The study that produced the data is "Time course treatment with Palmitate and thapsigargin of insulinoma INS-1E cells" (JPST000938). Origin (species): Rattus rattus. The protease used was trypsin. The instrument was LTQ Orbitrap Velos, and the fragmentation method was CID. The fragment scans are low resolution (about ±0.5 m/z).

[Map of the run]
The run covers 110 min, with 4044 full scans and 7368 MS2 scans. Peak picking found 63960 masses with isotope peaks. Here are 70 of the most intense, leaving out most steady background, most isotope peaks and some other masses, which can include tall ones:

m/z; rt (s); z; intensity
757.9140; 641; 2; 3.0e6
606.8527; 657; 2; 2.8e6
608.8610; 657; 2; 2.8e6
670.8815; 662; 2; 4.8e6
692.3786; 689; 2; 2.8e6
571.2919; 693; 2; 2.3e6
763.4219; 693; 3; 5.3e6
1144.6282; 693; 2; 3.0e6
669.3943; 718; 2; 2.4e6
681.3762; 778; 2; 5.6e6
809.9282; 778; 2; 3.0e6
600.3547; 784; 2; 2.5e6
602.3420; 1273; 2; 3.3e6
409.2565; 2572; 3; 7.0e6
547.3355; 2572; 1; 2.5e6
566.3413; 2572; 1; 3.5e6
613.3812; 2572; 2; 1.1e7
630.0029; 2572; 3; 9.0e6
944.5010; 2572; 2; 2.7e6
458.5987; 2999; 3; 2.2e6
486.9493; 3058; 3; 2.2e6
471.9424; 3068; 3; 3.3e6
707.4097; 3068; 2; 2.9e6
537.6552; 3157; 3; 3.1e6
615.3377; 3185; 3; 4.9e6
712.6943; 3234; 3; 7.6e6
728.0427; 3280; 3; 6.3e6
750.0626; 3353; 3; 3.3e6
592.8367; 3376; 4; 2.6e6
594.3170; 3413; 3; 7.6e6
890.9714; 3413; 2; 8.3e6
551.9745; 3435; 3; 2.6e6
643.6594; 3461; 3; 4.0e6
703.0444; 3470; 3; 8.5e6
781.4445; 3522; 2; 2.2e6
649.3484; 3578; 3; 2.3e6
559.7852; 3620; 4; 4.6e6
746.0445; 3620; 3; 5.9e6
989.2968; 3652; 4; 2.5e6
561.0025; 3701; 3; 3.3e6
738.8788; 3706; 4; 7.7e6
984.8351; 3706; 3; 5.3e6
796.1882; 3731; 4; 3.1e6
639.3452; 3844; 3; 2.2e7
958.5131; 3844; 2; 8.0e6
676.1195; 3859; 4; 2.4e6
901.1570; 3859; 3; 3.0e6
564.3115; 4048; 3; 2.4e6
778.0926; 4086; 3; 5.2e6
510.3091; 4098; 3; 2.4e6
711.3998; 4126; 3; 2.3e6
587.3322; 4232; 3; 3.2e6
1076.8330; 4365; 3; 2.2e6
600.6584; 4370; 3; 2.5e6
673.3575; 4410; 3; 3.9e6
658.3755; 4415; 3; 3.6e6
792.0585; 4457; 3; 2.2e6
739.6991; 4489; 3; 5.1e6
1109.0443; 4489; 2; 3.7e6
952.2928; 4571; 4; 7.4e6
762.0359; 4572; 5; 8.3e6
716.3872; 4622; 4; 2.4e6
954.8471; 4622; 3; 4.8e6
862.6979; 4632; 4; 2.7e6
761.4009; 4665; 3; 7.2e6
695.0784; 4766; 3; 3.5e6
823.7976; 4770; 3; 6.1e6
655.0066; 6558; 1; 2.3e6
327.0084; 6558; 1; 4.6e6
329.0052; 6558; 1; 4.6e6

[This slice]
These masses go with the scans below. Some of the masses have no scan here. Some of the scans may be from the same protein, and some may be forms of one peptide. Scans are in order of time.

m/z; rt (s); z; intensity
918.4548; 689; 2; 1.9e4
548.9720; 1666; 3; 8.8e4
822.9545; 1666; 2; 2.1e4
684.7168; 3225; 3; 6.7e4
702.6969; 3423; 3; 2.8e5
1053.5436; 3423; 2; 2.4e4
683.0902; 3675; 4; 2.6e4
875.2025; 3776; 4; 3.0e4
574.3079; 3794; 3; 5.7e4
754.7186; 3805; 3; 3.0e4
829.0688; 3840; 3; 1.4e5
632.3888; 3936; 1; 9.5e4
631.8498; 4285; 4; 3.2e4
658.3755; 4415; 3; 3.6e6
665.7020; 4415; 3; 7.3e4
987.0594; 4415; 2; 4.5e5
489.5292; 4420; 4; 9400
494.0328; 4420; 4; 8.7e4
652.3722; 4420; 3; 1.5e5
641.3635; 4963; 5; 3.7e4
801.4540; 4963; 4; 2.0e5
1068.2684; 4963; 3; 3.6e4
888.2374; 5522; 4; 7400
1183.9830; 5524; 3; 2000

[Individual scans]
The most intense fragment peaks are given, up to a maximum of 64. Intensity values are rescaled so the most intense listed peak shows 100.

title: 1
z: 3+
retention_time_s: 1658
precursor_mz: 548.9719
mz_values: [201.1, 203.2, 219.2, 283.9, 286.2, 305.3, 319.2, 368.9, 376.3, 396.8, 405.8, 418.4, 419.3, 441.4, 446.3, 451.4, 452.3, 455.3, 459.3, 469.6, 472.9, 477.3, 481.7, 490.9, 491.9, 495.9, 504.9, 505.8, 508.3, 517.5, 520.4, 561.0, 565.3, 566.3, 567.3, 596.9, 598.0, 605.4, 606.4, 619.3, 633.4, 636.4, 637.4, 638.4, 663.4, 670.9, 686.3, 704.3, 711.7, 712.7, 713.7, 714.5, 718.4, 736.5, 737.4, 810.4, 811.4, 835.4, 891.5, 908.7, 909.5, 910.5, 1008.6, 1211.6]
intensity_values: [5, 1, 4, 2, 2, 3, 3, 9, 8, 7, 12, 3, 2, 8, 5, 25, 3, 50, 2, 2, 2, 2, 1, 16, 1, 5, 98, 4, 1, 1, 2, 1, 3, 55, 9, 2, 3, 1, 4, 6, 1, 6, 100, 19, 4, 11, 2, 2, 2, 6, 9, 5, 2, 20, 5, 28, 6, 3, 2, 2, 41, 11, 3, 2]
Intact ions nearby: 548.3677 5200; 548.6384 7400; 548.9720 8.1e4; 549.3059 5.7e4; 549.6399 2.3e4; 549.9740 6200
Marked peaks: 451.4 (y1); 566.3 (y2); 637.4 (y3); 319.2 (y3++); 736.5 (y4); 368.9 (y4++); 835.4 (y5); 418.4 (y5++); 376.3 (b1); 477.3 (b2); 606.4 (b3); 663.4 (b4); 810.4 (b5); 405.8 (b5++); 909.5 (b6); 455.3 (b6++); 1008.6 (b7); 504.9 (b7++); 598.0 (b9++); 396.8 (b5-H2O++); 446.3 (b6-H2O++); 495.9 (b7-H2O++); 452.3 (y1 isotope); 567.3 (y2 isotope); 638.4 (y3 isotope); 737.4 (y4 isotope); 811.4 (b5 isotope); 910.5 (b6 isotope)
Putative peptide: (itraq8)-ATEGM(ox)VVADK(itraq8)
Posterior probability: 99%
From: Proteasome subunit beta type-7 (Psmb7, Q9JHW0, Rattus norvegicus)

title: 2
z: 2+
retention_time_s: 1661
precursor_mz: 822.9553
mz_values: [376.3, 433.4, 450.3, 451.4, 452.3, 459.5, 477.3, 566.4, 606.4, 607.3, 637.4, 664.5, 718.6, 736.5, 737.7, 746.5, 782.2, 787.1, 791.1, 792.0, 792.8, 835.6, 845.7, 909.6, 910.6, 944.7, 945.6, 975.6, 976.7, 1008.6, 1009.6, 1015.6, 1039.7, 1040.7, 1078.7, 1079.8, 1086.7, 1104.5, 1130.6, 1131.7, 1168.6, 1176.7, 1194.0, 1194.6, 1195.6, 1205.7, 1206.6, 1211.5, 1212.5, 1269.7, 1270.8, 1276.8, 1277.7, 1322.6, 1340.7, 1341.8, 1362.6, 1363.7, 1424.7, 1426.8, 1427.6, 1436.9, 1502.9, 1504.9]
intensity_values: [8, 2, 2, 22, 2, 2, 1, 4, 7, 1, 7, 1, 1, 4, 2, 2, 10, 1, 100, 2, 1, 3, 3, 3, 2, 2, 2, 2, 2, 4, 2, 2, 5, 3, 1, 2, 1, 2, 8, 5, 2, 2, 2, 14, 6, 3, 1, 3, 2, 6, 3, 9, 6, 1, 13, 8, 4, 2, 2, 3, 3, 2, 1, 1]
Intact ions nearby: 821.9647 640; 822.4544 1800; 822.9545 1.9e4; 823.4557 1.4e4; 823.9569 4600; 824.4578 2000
The same neutral mass as scan 1, in a different charge state and at about the same time. Shared peaks include that scan's b3, b6, b7, y1, y2, y3, y4 and y5.
Marked peaks: 451.4 (y1); 566.4 (y2); 637.4 (y3); 736.5 (y4); 835.6 (y5); 1039.7 (y7); 1269.7 (y9); 376.3 (b1); 606.4 (b3); 909.6 (b6); 1008.6 (b7); 1194.6 (b9); 433.4 (y1-H2O); 1176.7 (b9-H2O); 452.3 (y1 isotope); 607.3 (b3 isotope); 737.7 (y4 isotope); 910.6 (b6 isotope); 1009.6 (b7 isotope); 1040.7 (y7 isotope); 1195.6 (b9 isotope); 1270.8 (y9 isotope)
Putative peptide: (itraq8)-ATEGM(ox)VVADK(itraq8)
Posterior probability: 99%
From: Proteasome subunit beta type-7 (Psmb7, Q9JHW0, Rattus norvegicus)

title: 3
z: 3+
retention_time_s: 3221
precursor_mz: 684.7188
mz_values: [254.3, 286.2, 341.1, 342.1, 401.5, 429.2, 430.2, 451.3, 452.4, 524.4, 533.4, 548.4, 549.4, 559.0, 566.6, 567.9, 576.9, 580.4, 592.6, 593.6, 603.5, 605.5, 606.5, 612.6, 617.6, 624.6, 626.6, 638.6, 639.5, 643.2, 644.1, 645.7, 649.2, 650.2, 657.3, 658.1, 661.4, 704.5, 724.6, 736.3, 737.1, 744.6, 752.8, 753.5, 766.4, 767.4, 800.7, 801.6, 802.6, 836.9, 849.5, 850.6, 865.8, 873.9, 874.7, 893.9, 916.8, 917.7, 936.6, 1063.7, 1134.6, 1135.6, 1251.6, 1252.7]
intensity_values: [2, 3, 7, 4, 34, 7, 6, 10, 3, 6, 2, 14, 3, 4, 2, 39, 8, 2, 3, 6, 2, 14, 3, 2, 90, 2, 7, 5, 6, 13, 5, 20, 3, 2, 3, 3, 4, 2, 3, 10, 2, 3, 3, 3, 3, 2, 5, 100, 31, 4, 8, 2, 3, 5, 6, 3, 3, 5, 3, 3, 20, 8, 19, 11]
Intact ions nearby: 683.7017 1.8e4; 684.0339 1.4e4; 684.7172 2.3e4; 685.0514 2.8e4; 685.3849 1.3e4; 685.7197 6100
Marked peaks: 451.3 (y1); 548.4 (y2); 605.5 (y3); 704.5 (y4); 401.5 (y5++); 559.0 (y8++); 736.3 (b5); 849.5 (b6); 936.6 (b7); 533.4 (b8++); 576.9 (b9++); 1251.6 (b10); 1134.6 (b9-H2O); 567.9 (b9-H2O++); 617.6 (b10-H2O++); 801.6 (y5 or b14++); 452.4 (y1 isotope); 549.4 (y2 isotope); 606.5 (y3 isotope); 737.1 (b5 isotope); 850.6 (b6 isotope); 1135.6 (b9-H2O isotope); 1252.7 (b10 isotope)
Putative peptide: (itraq8)-SAADSISESVPVGPK(itraq8)
Posterior probability: 99%
From: Ubiquitin carboxyl-terminal hydrolase (Usp5, A6ILL7, Rattus norvegicus)

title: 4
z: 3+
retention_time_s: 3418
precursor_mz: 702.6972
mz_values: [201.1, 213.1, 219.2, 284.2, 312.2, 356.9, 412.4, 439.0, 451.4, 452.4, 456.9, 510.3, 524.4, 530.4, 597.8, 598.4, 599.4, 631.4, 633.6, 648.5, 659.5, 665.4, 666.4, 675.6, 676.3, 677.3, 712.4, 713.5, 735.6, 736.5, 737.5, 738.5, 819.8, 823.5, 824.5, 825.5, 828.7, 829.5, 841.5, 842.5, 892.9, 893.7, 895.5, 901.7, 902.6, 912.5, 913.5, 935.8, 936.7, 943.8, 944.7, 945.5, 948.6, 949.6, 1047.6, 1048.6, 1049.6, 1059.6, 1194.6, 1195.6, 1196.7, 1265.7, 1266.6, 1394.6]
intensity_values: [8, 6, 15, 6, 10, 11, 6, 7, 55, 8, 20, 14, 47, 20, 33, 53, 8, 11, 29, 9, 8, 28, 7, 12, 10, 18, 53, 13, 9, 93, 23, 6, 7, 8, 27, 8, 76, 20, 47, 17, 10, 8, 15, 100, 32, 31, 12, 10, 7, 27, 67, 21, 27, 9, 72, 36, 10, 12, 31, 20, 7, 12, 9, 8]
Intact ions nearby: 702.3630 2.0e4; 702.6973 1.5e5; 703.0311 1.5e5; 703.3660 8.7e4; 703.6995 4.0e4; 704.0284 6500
Marked peaks: 451.4 (y1); 598.4 (y2); 712.4 (y3); 356.9 (y3++); 841.5 (y4); 912.5 (y5); 456.9 (y5++); 1059.6 (y6); 530.4 (y6++); 665.4 (b3); 736.5 (b4); 948.6 (b6); 1047.6 (b7); 524.4 (b7++); 1194.6 (b8); 597.8 (b8++); 1265.7 (b9); 633.6 (b9++); 1394.6 (b10); 828.7 (b12++); 823.5 (y4-H2O); 824.5 (y4-NH3); 412.4 (y4-H2O++); 895.5 (y5-NH3); 452.4 (y1 isotope); 599.4 (y2 isotope); 666.4 (b3 isotope); 713.5 (y3 isotope); 737.5 (b4 isotope); 825.5 (y4-NH3 isotope); 842.5 (y4 isotope); 913.5 (y5 isotope); 949.6 (b6 isotope); 1048.6 (b7 isotope); 1195.6 (b8 isotope); 1266.6 (b9 isotope)
Putative peptide: (itraq8)-TC(cam)VAPDVFAENM(ox)K(itraq8)
Posterior probability: 99%
From: Hydroxymethylglutaryl-CoA synthase, cytoplasmic (Hmgcs1, P17425, Rattus norvegicus)

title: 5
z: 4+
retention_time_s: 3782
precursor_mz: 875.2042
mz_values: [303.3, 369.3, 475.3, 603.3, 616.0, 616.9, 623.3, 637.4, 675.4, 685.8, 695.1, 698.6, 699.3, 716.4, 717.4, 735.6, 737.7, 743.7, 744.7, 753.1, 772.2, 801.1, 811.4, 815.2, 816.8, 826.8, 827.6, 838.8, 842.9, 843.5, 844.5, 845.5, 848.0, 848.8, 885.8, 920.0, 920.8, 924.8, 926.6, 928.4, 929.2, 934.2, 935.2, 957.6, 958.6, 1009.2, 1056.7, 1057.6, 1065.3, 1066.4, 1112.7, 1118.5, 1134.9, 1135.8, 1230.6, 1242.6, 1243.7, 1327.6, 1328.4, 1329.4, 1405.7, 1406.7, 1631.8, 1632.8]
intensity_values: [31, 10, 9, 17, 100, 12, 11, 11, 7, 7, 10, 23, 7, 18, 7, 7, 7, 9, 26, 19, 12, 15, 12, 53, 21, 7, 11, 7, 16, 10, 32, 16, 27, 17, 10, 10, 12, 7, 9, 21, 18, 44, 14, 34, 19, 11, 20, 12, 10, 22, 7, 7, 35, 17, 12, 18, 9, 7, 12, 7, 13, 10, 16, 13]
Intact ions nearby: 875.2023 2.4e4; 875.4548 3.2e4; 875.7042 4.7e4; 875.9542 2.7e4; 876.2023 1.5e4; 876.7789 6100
Marked peaks: 303.3 (y2); 475.3 (y4); 603.3 (y5); 716.4 (y6); 844.5 (y7); 957.6 (y8); 1056.7 (y9); 1242.6 (y11); 1405.7 (y12); 1631.8 (y14); 816.8 (y14++); 1134.9 (y20++); 737.7 (b1); 369.3 (b1++); 1230.6 (b5); 616.0 (b5++); 744.7 (b8++); 801.1 (b9++); 934.2 (b11++); 753.1 (b14+++); 815.2 (b16+++); 848.0 (b17+++); 1327.6 (b18++); 885.8 (b18+++); 928.4 (b19+++); 699.3 (y6-NH3); 827.6 (y7-NH3); 695.1 (b7++ or y12-NH3++); 717.4 (y6 isotope); 845.5 (y7 isotope); 958.6 (y8 isotope); 1057.6 (y9 isotope); 1243.7 (y11 isotope); 1406.7 (y12 isotope); 1632.8 (y14 isotope)
Putative peptide: (itraq8)-K(itraq8)FAC(cam)N(deam)GTVIEHPEYGEVIQLQGDQR
Posterior probability: 98%
From: Eukaryotic translation initiation factor 1 (Eif1, A0ABK0KVZ2, Rattus norvegicus)

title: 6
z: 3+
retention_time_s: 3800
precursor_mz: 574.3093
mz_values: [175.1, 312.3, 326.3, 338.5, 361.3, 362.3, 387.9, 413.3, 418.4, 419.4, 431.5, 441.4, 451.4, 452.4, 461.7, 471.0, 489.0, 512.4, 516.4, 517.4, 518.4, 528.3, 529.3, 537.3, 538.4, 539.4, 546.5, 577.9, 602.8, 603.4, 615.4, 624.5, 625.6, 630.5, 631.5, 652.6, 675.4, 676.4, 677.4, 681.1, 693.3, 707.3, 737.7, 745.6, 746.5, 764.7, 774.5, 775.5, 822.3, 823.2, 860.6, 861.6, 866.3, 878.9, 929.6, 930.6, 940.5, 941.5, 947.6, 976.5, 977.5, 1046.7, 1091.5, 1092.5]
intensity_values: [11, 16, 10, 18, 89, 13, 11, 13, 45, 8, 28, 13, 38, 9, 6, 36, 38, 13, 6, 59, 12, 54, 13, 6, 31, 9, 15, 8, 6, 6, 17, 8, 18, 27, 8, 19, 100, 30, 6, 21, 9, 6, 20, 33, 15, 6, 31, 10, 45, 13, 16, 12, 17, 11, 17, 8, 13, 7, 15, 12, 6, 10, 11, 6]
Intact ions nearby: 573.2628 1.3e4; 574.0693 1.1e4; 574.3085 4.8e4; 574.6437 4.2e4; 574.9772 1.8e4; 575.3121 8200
Marked peaks: 175.1 (y1); 312.3 (y2); 441.4 (y3); 528.3 (y4); 675.4 (y5); 338.5 (y5++); 774.5 (y6); 387.9 (y6++); 431.5 (y7++); 976.5 (y8); 489.0 (y8++); 326.3 (y8+++); 1091.5 (y9); 546.5 (y9++); 602.8 (y10++); 652.6 (y11++); 418.4 (b1); 517.4 (b2); 630.5 (b3); 745.6 (b4); 860.6 (b5); 947.6 (b6); 1046.7 (b7); 537.3 (y9-H2O++); 929.6 (b6-H2O); 419.4 (b1 isotope); 518.4 (b2 isotope); 529.3 (y4 isotope); 631.5 (b3 isotope); 676.4 (y5 isotope); 746.5 (b4 isotope); 775.5 (y6 isotope); 977.5 (y8 isotope); 1092.5 (y9 isotope)
Putative peptide: (itraq8)-IVLDN(deam)SVFSEHR
Posterior probability: 99%
From: Clathrin heavy chain 1 (Cltc, P11442, Rattus norvegicus)

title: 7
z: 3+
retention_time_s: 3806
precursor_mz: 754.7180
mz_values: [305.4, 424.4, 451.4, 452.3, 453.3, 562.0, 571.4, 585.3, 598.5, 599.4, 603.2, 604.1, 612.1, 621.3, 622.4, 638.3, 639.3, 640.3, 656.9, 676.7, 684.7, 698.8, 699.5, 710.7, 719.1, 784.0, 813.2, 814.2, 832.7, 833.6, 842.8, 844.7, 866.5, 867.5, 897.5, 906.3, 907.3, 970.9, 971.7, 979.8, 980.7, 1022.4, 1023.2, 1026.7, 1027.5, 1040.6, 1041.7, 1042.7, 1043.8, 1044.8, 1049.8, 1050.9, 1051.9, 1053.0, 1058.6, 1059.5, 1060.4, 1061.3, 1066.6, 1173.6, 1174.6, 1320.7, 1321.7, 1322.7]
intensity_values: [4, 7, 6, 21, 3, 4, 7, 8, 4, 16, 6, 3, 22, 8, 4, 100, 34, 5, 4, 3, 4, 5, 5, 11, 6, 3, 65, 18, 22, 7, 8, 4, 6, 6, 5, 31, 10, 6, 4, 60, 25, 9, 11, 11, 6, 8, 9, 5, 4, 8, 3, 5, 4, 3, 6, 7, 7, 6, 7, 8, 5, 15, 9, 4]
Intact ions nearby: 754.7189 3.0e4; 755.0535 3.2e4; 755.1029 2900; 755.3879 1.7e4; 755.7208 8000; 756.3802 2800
Marked peaks: 638.3 (y5); 866.5 (y7); 1066.6 (y9); 612.1 (y10++); 784.0 (y14++); 832.7 (y15++); 906.3 (y16++); 452.3 (b1); 599.4 (b2); 1040.6 (b7); 698.8 (b10++); 813.2 (b12++); 979.8 (b15++); 1044.8 (b16++); 621.3 (y5-NH3); 1320.7 (y11-NH3); 424.4 (a1); 571.4 (a2); 453.3 (b1 isotope); 622.4 (y5-NH3 isotope); 639.3 (y5 isotope); 1321.7 (y11-NH3 isotope)
Putative peptide: (itraq8)-FFPASADRTVIDYNGER
Posterior probability: 99%
From: Protein disulfide-isomerase (P4hb, P04785, Rattus norvegicus)

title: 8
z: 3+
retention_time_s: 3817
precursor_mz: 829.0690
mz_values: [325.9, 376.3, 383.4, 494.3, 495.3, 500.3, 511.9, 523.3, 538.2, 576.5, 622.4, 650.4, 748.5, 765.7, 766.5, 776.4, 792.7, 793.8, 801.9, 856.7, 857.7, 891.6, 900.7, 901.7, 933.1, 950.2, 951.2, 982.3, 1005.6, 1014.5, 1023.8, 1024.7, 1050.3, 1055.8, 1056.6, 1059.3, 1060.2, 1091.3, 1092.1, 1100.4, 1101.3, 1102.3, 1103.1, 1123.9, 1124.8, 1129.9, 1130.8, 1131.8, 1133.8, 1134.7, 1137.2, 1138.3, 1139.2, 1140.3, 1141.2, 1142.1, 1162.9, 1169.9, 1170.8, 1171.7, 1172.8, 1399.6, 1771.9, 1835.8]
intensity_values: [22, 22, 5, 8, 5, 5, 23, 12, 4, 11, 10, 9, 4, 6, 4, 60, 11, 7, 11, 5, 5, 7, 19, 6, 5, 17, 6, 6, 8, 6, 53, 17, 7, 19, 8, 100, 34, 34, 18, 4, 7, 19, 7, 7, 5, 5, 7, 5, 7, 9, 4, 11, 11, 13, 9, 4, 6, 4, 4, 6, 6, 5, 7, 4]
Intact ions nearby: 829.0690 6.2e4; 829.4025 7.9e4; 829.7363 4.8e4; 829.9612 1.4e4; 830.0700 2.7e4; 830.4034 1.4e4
Marked peaks: 494.3 (y4); 650.4 (y5); 325.9 (y5++); 383.4 (y6++); 511.9 (y9++); 576.5 (y10++); 982.3 (y17++); 1055.8 (y18++); 376.3 (b1); 523.3 (b2); 622.4 (b3); 856.7 (b5); 1835.8 (b14); 748.5 (y6-NH3); 1005.6 (y9-NH3); 1134.7 (y10-NH3)
Putative peptide: (itraq8)-AFVSM(ox)VYSEEGAEDRTFAR
Posterior probability: 99%
From: Structural maintenance of chromosomes protein 1A (Smc1a, Q9Z1M9, Rattus norvegicus)

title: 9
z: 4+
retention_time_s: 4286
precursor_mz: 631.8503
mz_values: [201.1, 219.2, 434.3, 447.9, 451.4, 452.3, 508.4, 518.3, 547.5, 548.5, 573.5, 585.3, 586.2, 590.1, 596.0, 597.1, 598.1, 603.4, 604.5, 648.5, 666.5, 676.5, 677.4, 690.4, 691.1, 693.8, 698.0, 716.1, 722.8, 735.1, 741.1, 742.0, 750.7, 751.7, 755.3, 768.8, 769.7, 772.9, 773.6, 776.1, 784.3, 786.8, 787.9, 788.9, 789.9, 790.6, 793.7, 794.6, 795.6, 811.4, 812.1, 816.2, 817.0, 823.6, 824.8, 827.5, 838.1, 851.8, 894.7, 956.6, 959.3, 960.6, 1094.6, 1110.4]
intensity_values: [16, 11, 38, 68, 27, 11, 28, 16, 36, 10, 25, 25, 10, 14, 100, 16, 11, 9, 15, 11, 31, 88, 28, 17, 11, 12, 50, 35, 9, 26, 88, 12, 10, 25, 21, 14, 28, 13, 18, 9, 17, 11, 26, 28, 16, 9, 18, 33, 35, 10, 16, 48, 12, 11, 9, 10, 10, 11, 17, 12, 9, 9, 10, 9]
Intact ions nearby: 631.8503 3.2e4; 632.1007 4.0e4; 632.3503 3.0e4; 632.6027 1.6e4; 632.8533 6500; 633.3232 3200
Marked peaks: 823.6 (y4); 894.7 (y5); 447.9 (y5++); 1094.6 (y7); 690.4 (y10++); 755.3 (y11++); 811.4 (y12++); 698.0 (y16+++); 434.3 (b1); 547.5 (b2); 676.5 (b3); 573.5 (b7++); 666.5 (b9++); 716.1 (b10++); 751.7 (b11++); 816.2 (b12++); 851.8 (b13++); 648.5 (a3); 548.5 (b2 isotope); 677.4 (b3 isotope)
Putative peptide: (itraq8)-ELEARLEDAVAEASK(itraq8)ER
Posterior probability: 99%
From: Serine/threonine-protein kinase MRCK beta (Cdc42bpb, Q7TT49, Rattus norvegicus)

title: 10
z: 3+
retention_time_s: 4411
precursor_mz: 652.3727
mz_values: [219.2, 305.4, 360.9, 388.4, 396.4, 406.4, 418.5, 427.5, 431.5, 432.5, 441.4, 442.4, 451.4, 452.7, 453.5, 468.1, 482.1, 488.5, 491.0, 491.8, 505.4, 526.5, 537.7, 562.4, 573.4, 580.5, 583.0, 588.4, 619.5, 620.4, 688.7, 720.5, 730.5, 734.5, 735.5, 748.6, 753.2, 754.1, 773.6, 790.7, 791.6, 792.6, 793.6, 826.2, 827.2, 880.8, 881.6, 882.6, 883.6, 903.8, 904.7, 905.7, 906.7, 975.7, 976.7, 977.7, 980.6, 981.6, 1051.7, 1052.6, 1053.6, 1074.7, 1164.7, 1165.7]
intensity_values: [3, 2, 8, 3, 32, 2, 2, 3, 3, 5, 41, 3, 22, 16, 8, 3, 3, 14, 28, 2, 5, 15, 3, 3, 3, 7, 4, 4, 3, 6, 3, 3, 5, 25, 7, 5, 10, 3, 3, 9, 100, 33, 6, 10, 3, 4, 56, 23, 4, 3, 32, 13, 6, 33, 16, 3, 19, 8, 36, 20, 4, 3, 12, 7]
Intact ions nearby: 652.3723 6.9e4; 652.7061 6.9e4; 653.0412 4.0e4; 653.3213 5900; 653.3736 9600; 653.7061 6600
Marked peaks: 451.4 (y1); 580.5 (y2); 720.5 (y4); 360.9 (y4++); 791.6 (y5); 396.4 (y5++); 904.7 (y6); 452.7 (y6++); 975.7 (y7); 488.5 (y7++); 1074.7 (y8); 406.4 (b1); 505.4 (b2); 734.5 (b4); 881.6 (b5); 441.4 (b5++); 980.6 (b6); 491.0 (b6++); 1051.7 (b7); 526.5 (b7++); 1164.7 (b8); 583.0 (b8++); 753.2 (b12++); 562.4 (y2-H2O); 619.5 (y3-H2O); 773.6 (y5-H2O); 735.5 (b4 isotope); 792.6 (y5 isotope); 882.6 (b5 isotope); 905.7 (y6 isotope); 976.7 (y7 isotope); 981.6 (b6 isotope); 1052.6 (b7 isotope); 1165.7 (b8 isotope)
Putative peptide: (itraq8)-TVDNFVALAT(-h2o)GEK(itraq8)
Posterior probability: 85%
From: Peptidyl-prolyl cis-trans isomerase B (Ppib, P24368, Rattus norvegicus)

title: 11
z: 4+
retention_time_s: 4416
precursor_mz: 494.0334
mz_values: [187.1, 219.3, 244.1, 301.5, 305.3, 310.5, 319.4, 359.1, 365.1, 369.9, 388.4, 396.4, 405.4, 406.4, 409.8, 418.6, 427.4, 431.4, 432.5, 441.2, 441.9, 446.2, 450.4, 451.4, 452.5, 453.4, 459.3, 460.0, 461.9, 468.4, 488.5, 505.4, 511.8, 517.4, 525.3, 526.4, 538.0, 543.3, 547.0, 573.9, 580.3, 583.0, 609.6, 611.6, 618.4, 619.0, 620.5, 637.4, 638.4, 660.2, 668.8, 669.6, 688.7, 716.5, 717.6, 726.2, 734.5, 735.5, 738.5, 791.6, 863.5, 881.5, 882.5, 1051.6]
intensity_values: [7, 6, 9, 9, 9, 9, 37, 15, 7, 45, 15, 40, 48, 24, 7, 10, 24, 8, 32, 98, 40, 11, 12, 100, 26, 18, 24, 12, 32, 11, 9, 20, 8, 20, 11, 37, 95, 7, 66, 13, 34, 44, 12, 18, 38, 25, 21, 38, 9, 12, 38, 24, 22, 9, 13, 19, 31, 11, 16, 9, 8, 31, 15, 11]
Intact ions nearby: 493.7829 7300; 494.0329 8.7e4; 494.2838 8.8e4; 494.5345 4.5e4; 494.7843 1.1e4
Compared with scan 10, this peptide measures about 18.01 Da heavier. Shared peaks include scan 10's b2, b4, b5, b7, b7++, b8++, y1 and y2. Shifted by that mass, divided by the ion's charge: scan 10's y4 to 738.5, y4++ to 369.9, y5++ to 405.4, y6++ to 461.9.
Marked peaks: 451.4 (y1); 580.3 (y2); 637.4 (y3); 319.4 (y3++); 738.5 (y4); 369.9 (y4++); 405.4 (y5++); 461.9 (y6++); 547.0 (y8++); 505.4 (b2); 734.5 (b4); 881.5 (b5); 1051.6 (b7); 526.4 (b7++); 583.0 (b8++); 618.4 (b9++); 668.8 (b10++); 791.6 (y5-H2O); 611.6 (y9-H2O++); 716.5 (b4-H2O); 863.5 (b5-H2O); 517.4 (b7-H2O++); 573.9 (b8-H2O++); 609.6 (b9-H2O++); 660.2 (b10-H2O++); 620.5 (b3 or y9++); 452.5 (y1 isotope); 638.4 (y3 isotope); 735.5 (b4 isotope); 882.5 (b5 isotope)
Putative peptide: (itraq8)-TVDNFVALATGEK(itraq8)
Posterior probability: 99%
From: Peptidyl-prolyl cis-trans isomerase B (Ppib, P24368, Rattus norvegicus)

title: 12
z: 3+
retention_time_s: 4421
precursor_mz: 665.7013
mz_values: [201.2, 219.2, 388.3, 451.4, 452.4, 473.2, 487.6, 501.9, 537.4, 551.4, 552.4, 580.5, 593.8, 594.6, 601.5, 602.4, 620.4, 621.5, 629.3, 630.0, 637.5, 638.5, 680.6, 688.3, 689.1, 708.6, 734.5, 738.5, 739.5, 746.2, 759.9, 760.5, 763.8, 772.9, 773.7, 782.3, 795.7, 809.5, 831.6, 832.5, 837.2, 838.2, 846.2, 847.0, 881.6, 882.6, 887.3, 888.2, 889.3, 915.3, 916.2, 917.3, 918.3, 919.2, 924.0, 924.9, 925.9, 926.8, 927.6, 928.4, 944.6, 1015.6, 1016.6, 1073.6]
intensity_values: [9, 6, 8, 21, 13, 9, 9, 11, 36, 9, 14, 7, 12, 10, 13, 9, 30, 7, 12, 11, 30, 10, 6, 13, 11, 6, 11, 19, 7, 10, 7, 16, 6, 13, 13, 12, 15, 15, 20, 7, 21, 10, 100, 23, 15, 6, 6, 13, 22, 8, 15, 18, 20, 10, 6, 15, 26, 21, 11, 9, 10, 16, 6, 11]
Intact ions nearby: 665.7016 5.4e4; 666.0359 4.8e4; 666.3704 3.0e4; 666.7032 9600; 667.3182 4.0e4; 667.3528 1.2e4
Marked peaks: no assignments
Putative peptide: no peptide assigned

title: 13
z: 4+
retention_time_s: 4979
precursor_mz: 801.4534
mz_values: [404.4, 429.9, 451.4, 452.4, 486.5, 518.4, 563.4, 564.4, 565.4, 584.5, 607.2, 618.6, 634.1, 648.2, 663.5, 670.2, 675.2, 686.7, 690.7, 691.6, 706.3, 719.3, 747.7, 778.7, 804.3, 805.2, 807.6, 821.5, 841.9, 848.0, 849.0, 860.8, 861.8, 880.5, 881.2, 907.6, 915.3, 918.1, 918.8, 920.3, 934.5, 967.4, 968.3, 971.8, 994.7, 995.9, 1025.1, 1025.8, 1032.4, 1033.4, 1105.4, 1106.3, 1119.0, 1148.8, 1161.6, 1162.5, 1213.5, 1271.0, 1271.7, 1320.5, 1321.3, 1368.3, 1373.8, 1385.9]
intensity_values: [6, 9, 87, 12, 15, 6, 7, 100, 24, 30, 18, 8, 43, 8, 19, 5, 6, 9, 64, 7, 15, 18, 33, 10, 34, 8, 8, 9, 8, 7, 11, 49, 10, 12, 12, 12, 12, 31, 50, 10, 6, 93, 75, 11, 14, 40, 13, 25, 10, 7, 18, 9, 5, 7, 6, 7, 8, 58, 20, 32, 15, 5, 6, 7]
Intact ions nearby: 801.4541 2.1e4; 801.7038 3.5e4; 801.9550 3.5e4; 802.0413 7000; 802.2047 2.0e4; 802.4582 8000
Marked peaks: 451.4 (y1); 564.4 (y2); 663.5 (y3); 778.7 (y4); 907.6 (y5); 994.7 (y6); 404.4 (b1); 518.4 (b2); 429.9 (b5++); 971.8 (b6); 486.5 (b6++); 584.5 (b8++); 634.1 (b9++); 690.7 (b10++); 719.3 (b11++); 747.7 (b12++); 804.3 (b13++); 860.8 (b14++); 918.1 (b15++); 967.4 (b16++); 1025.1 (b17++); 1105.4 (b18++); 1148.8 (b19++); 1213.5 (b20++); 1271.0 (b21++); 1320.5 (b22++); 452.4 (y1 isotope); 565.4 (y2 isotope)
Putative peptide: (itraq8)-VNPSRLPVVIGGLLDVDC(cam)SEDVIK(itraq8)
Posterior probability: 99%
From: Clathrin heavy chain 1 (Cltc, P11442, Rattus norvegicus)

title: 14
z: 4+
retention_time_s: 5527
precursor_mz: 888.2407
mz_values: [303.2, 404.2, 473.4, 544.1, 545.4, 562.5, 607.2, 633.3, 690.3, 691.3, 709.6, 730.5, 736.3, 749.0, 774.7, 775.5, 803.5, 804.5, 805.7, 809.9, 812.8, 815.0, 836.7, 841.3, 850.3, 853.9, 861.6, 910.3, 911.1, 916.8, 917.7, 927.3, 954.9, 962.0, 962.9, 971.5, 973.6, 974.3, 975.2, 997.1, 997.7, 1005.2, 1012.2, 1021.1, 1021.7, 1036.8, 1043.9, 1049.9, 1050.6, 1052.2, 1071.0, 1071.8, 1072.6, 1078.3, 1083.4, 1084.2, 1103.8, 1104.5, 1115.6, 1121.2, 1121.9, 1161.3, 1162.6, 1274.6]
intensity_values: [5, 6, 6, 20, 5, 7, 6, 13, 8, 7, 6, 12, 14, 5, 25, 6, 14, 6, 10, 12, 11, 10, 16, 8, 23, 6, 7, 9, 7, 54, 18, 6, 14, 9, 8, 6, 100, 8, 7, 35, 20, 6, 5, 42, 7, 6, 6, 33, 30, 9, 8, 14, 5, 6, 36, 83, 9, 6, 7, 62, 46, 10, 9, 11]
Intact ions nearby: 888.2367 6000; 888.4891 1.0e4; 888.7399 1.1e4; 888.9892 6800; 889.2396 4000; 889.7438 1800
Marked peaks: 861.6 (y9++); 910.3 (y10++); 1103.8 (y13++); 736.3 (y13+++); 1161.3 (y14++); 774.7 (y14+++); 1274.6 (y16++); 973.6 (y20+++); 997.1 (y21+++); 1021.1 (y22+++); 1049.9 (y23+++); 1083.4 (y24+++); 1121.2 (y25+++); 303.2 (b2); 404.2 (b3); 562.5 (b5); 633.3 (b6); 690.3 (b7); 803.5 (b8); 473.4 (b4-H2O); 916.8 (y18+++ or b9); 804.5 (b8 isotope)
Putative peptide: (ac)-M(ox)ITSAAGIISLLDEEEPQLK(itraq8)EFALHK(itraq8)
Posterior probability: 99%
From: 26S proteasome non-ATPase regulatory subunit 1 (Psmd1, O88761, Rattus norvegicus)

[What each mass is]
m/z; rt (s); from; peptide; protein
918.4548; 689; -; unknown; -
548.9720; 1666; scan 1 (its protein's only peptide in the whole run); (itraq8)-ATEGM(ox)VVADK(itraq8); Psmb7 (rests on one peptide)
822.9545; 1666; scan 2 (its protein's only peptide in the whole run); (itraq8)-ATEGM(ox)VVADK(itraq8); Psmb7 (rests on one peptide)
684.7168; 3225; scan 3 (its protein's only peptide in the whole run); (itraq8)-SAADSISESVPVGPK(itraq8); Usp5 (rests on one peptide)
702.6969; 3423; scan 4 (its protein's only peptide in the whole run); (itraq8)-TC(cam)VAPDVFAENM(ox)K(itraq8); Hmgcs1 (rests on one peptide)
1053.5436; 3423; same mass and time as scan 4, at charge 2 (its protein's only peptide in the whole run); (itraq8)-TC(cam)VAPDVFAENM(ox)K(itraq8); Hmgcs1 (rests on one peptide)
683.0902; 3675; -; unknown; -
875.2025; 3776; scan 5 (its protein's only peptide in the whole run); (itraq8)-K(itraq8)FAC(cam)N(deam)GTVIEHPEYGEVIQLQGDQR; Eif1 (rests on one peptide)
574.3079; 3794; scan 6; (itraq8)-IVLDN(deam)SVFSEHR; Cltc
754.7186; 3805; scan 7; (itraq8)-FFPASADRTVIDYNGER; P4hb
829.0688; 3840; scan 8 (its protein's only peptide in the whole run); (itraq8)-AFVSM(ox)VYSEEGAEDRTFAR; Smc1a (rests on one peptide)
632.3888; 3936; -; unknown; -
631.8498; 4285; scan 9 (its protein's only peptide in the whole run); (itraq8)-ELEARLEDAVAEASK(itraq8)ER; Cdc42bpb (rests on one peptide)
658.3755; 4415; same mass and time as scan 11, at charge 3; (itraq8)-TVDNFVALATGEK(itraq8); Ppib
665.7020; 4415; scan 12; unknown; -
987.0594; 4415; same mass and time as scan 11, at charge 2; (itraq8)-TVDNFVALATGEK(itraq8); Ppib
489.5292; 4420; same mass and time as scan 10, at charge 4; (itraq8)-TVDNFVALAT(-h2o)GEK(itraq8); Ppib
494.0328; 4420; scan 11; (itraq8)-TVDNFVALATGEK(itraq8); Ppib
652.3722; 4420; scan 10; (itraq8)-TVDNFVALAT(-h2o)GEK(itraq8); Ppib
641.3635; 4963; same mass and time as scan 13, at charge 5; (itraq8)-VNPSRLPVVIGGLLDVDC(cam)SEDVIK(itraq8); Cltc
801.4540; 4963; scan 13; (itraq8)-VNPSRLPVVIGGLLDVDC(cam)SEDVIK(itraq8); Cltc
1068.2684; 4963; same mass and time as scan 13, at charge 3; (itraq8)-VNPSRLPVVIGGLLDVDC(cam)SEDVIK(itraq8); Cltc
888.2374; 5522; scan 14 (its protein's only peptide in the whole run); (ac)-M(ox)ITSAAGIISLLDEEEPQLK(itraq8)EFALHK(itraq8); Psmd1 (rests on one peptide)
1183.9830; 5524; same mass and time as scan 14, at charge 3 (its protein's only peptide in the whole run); (ac)-M(ox)ITSAAGIISLLDEEEPQLK(itraq8)EFALHK(itraq8); Psmd1 (rests on one peptide)

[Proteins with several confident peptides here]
- Scans 6 and 13: 2 peptides of Clathrin heavy chain 1 (Cltc, P11442, Rattus norvegicus). These scans cover residues 807-830 and 1011-1022 of its 1675 residues.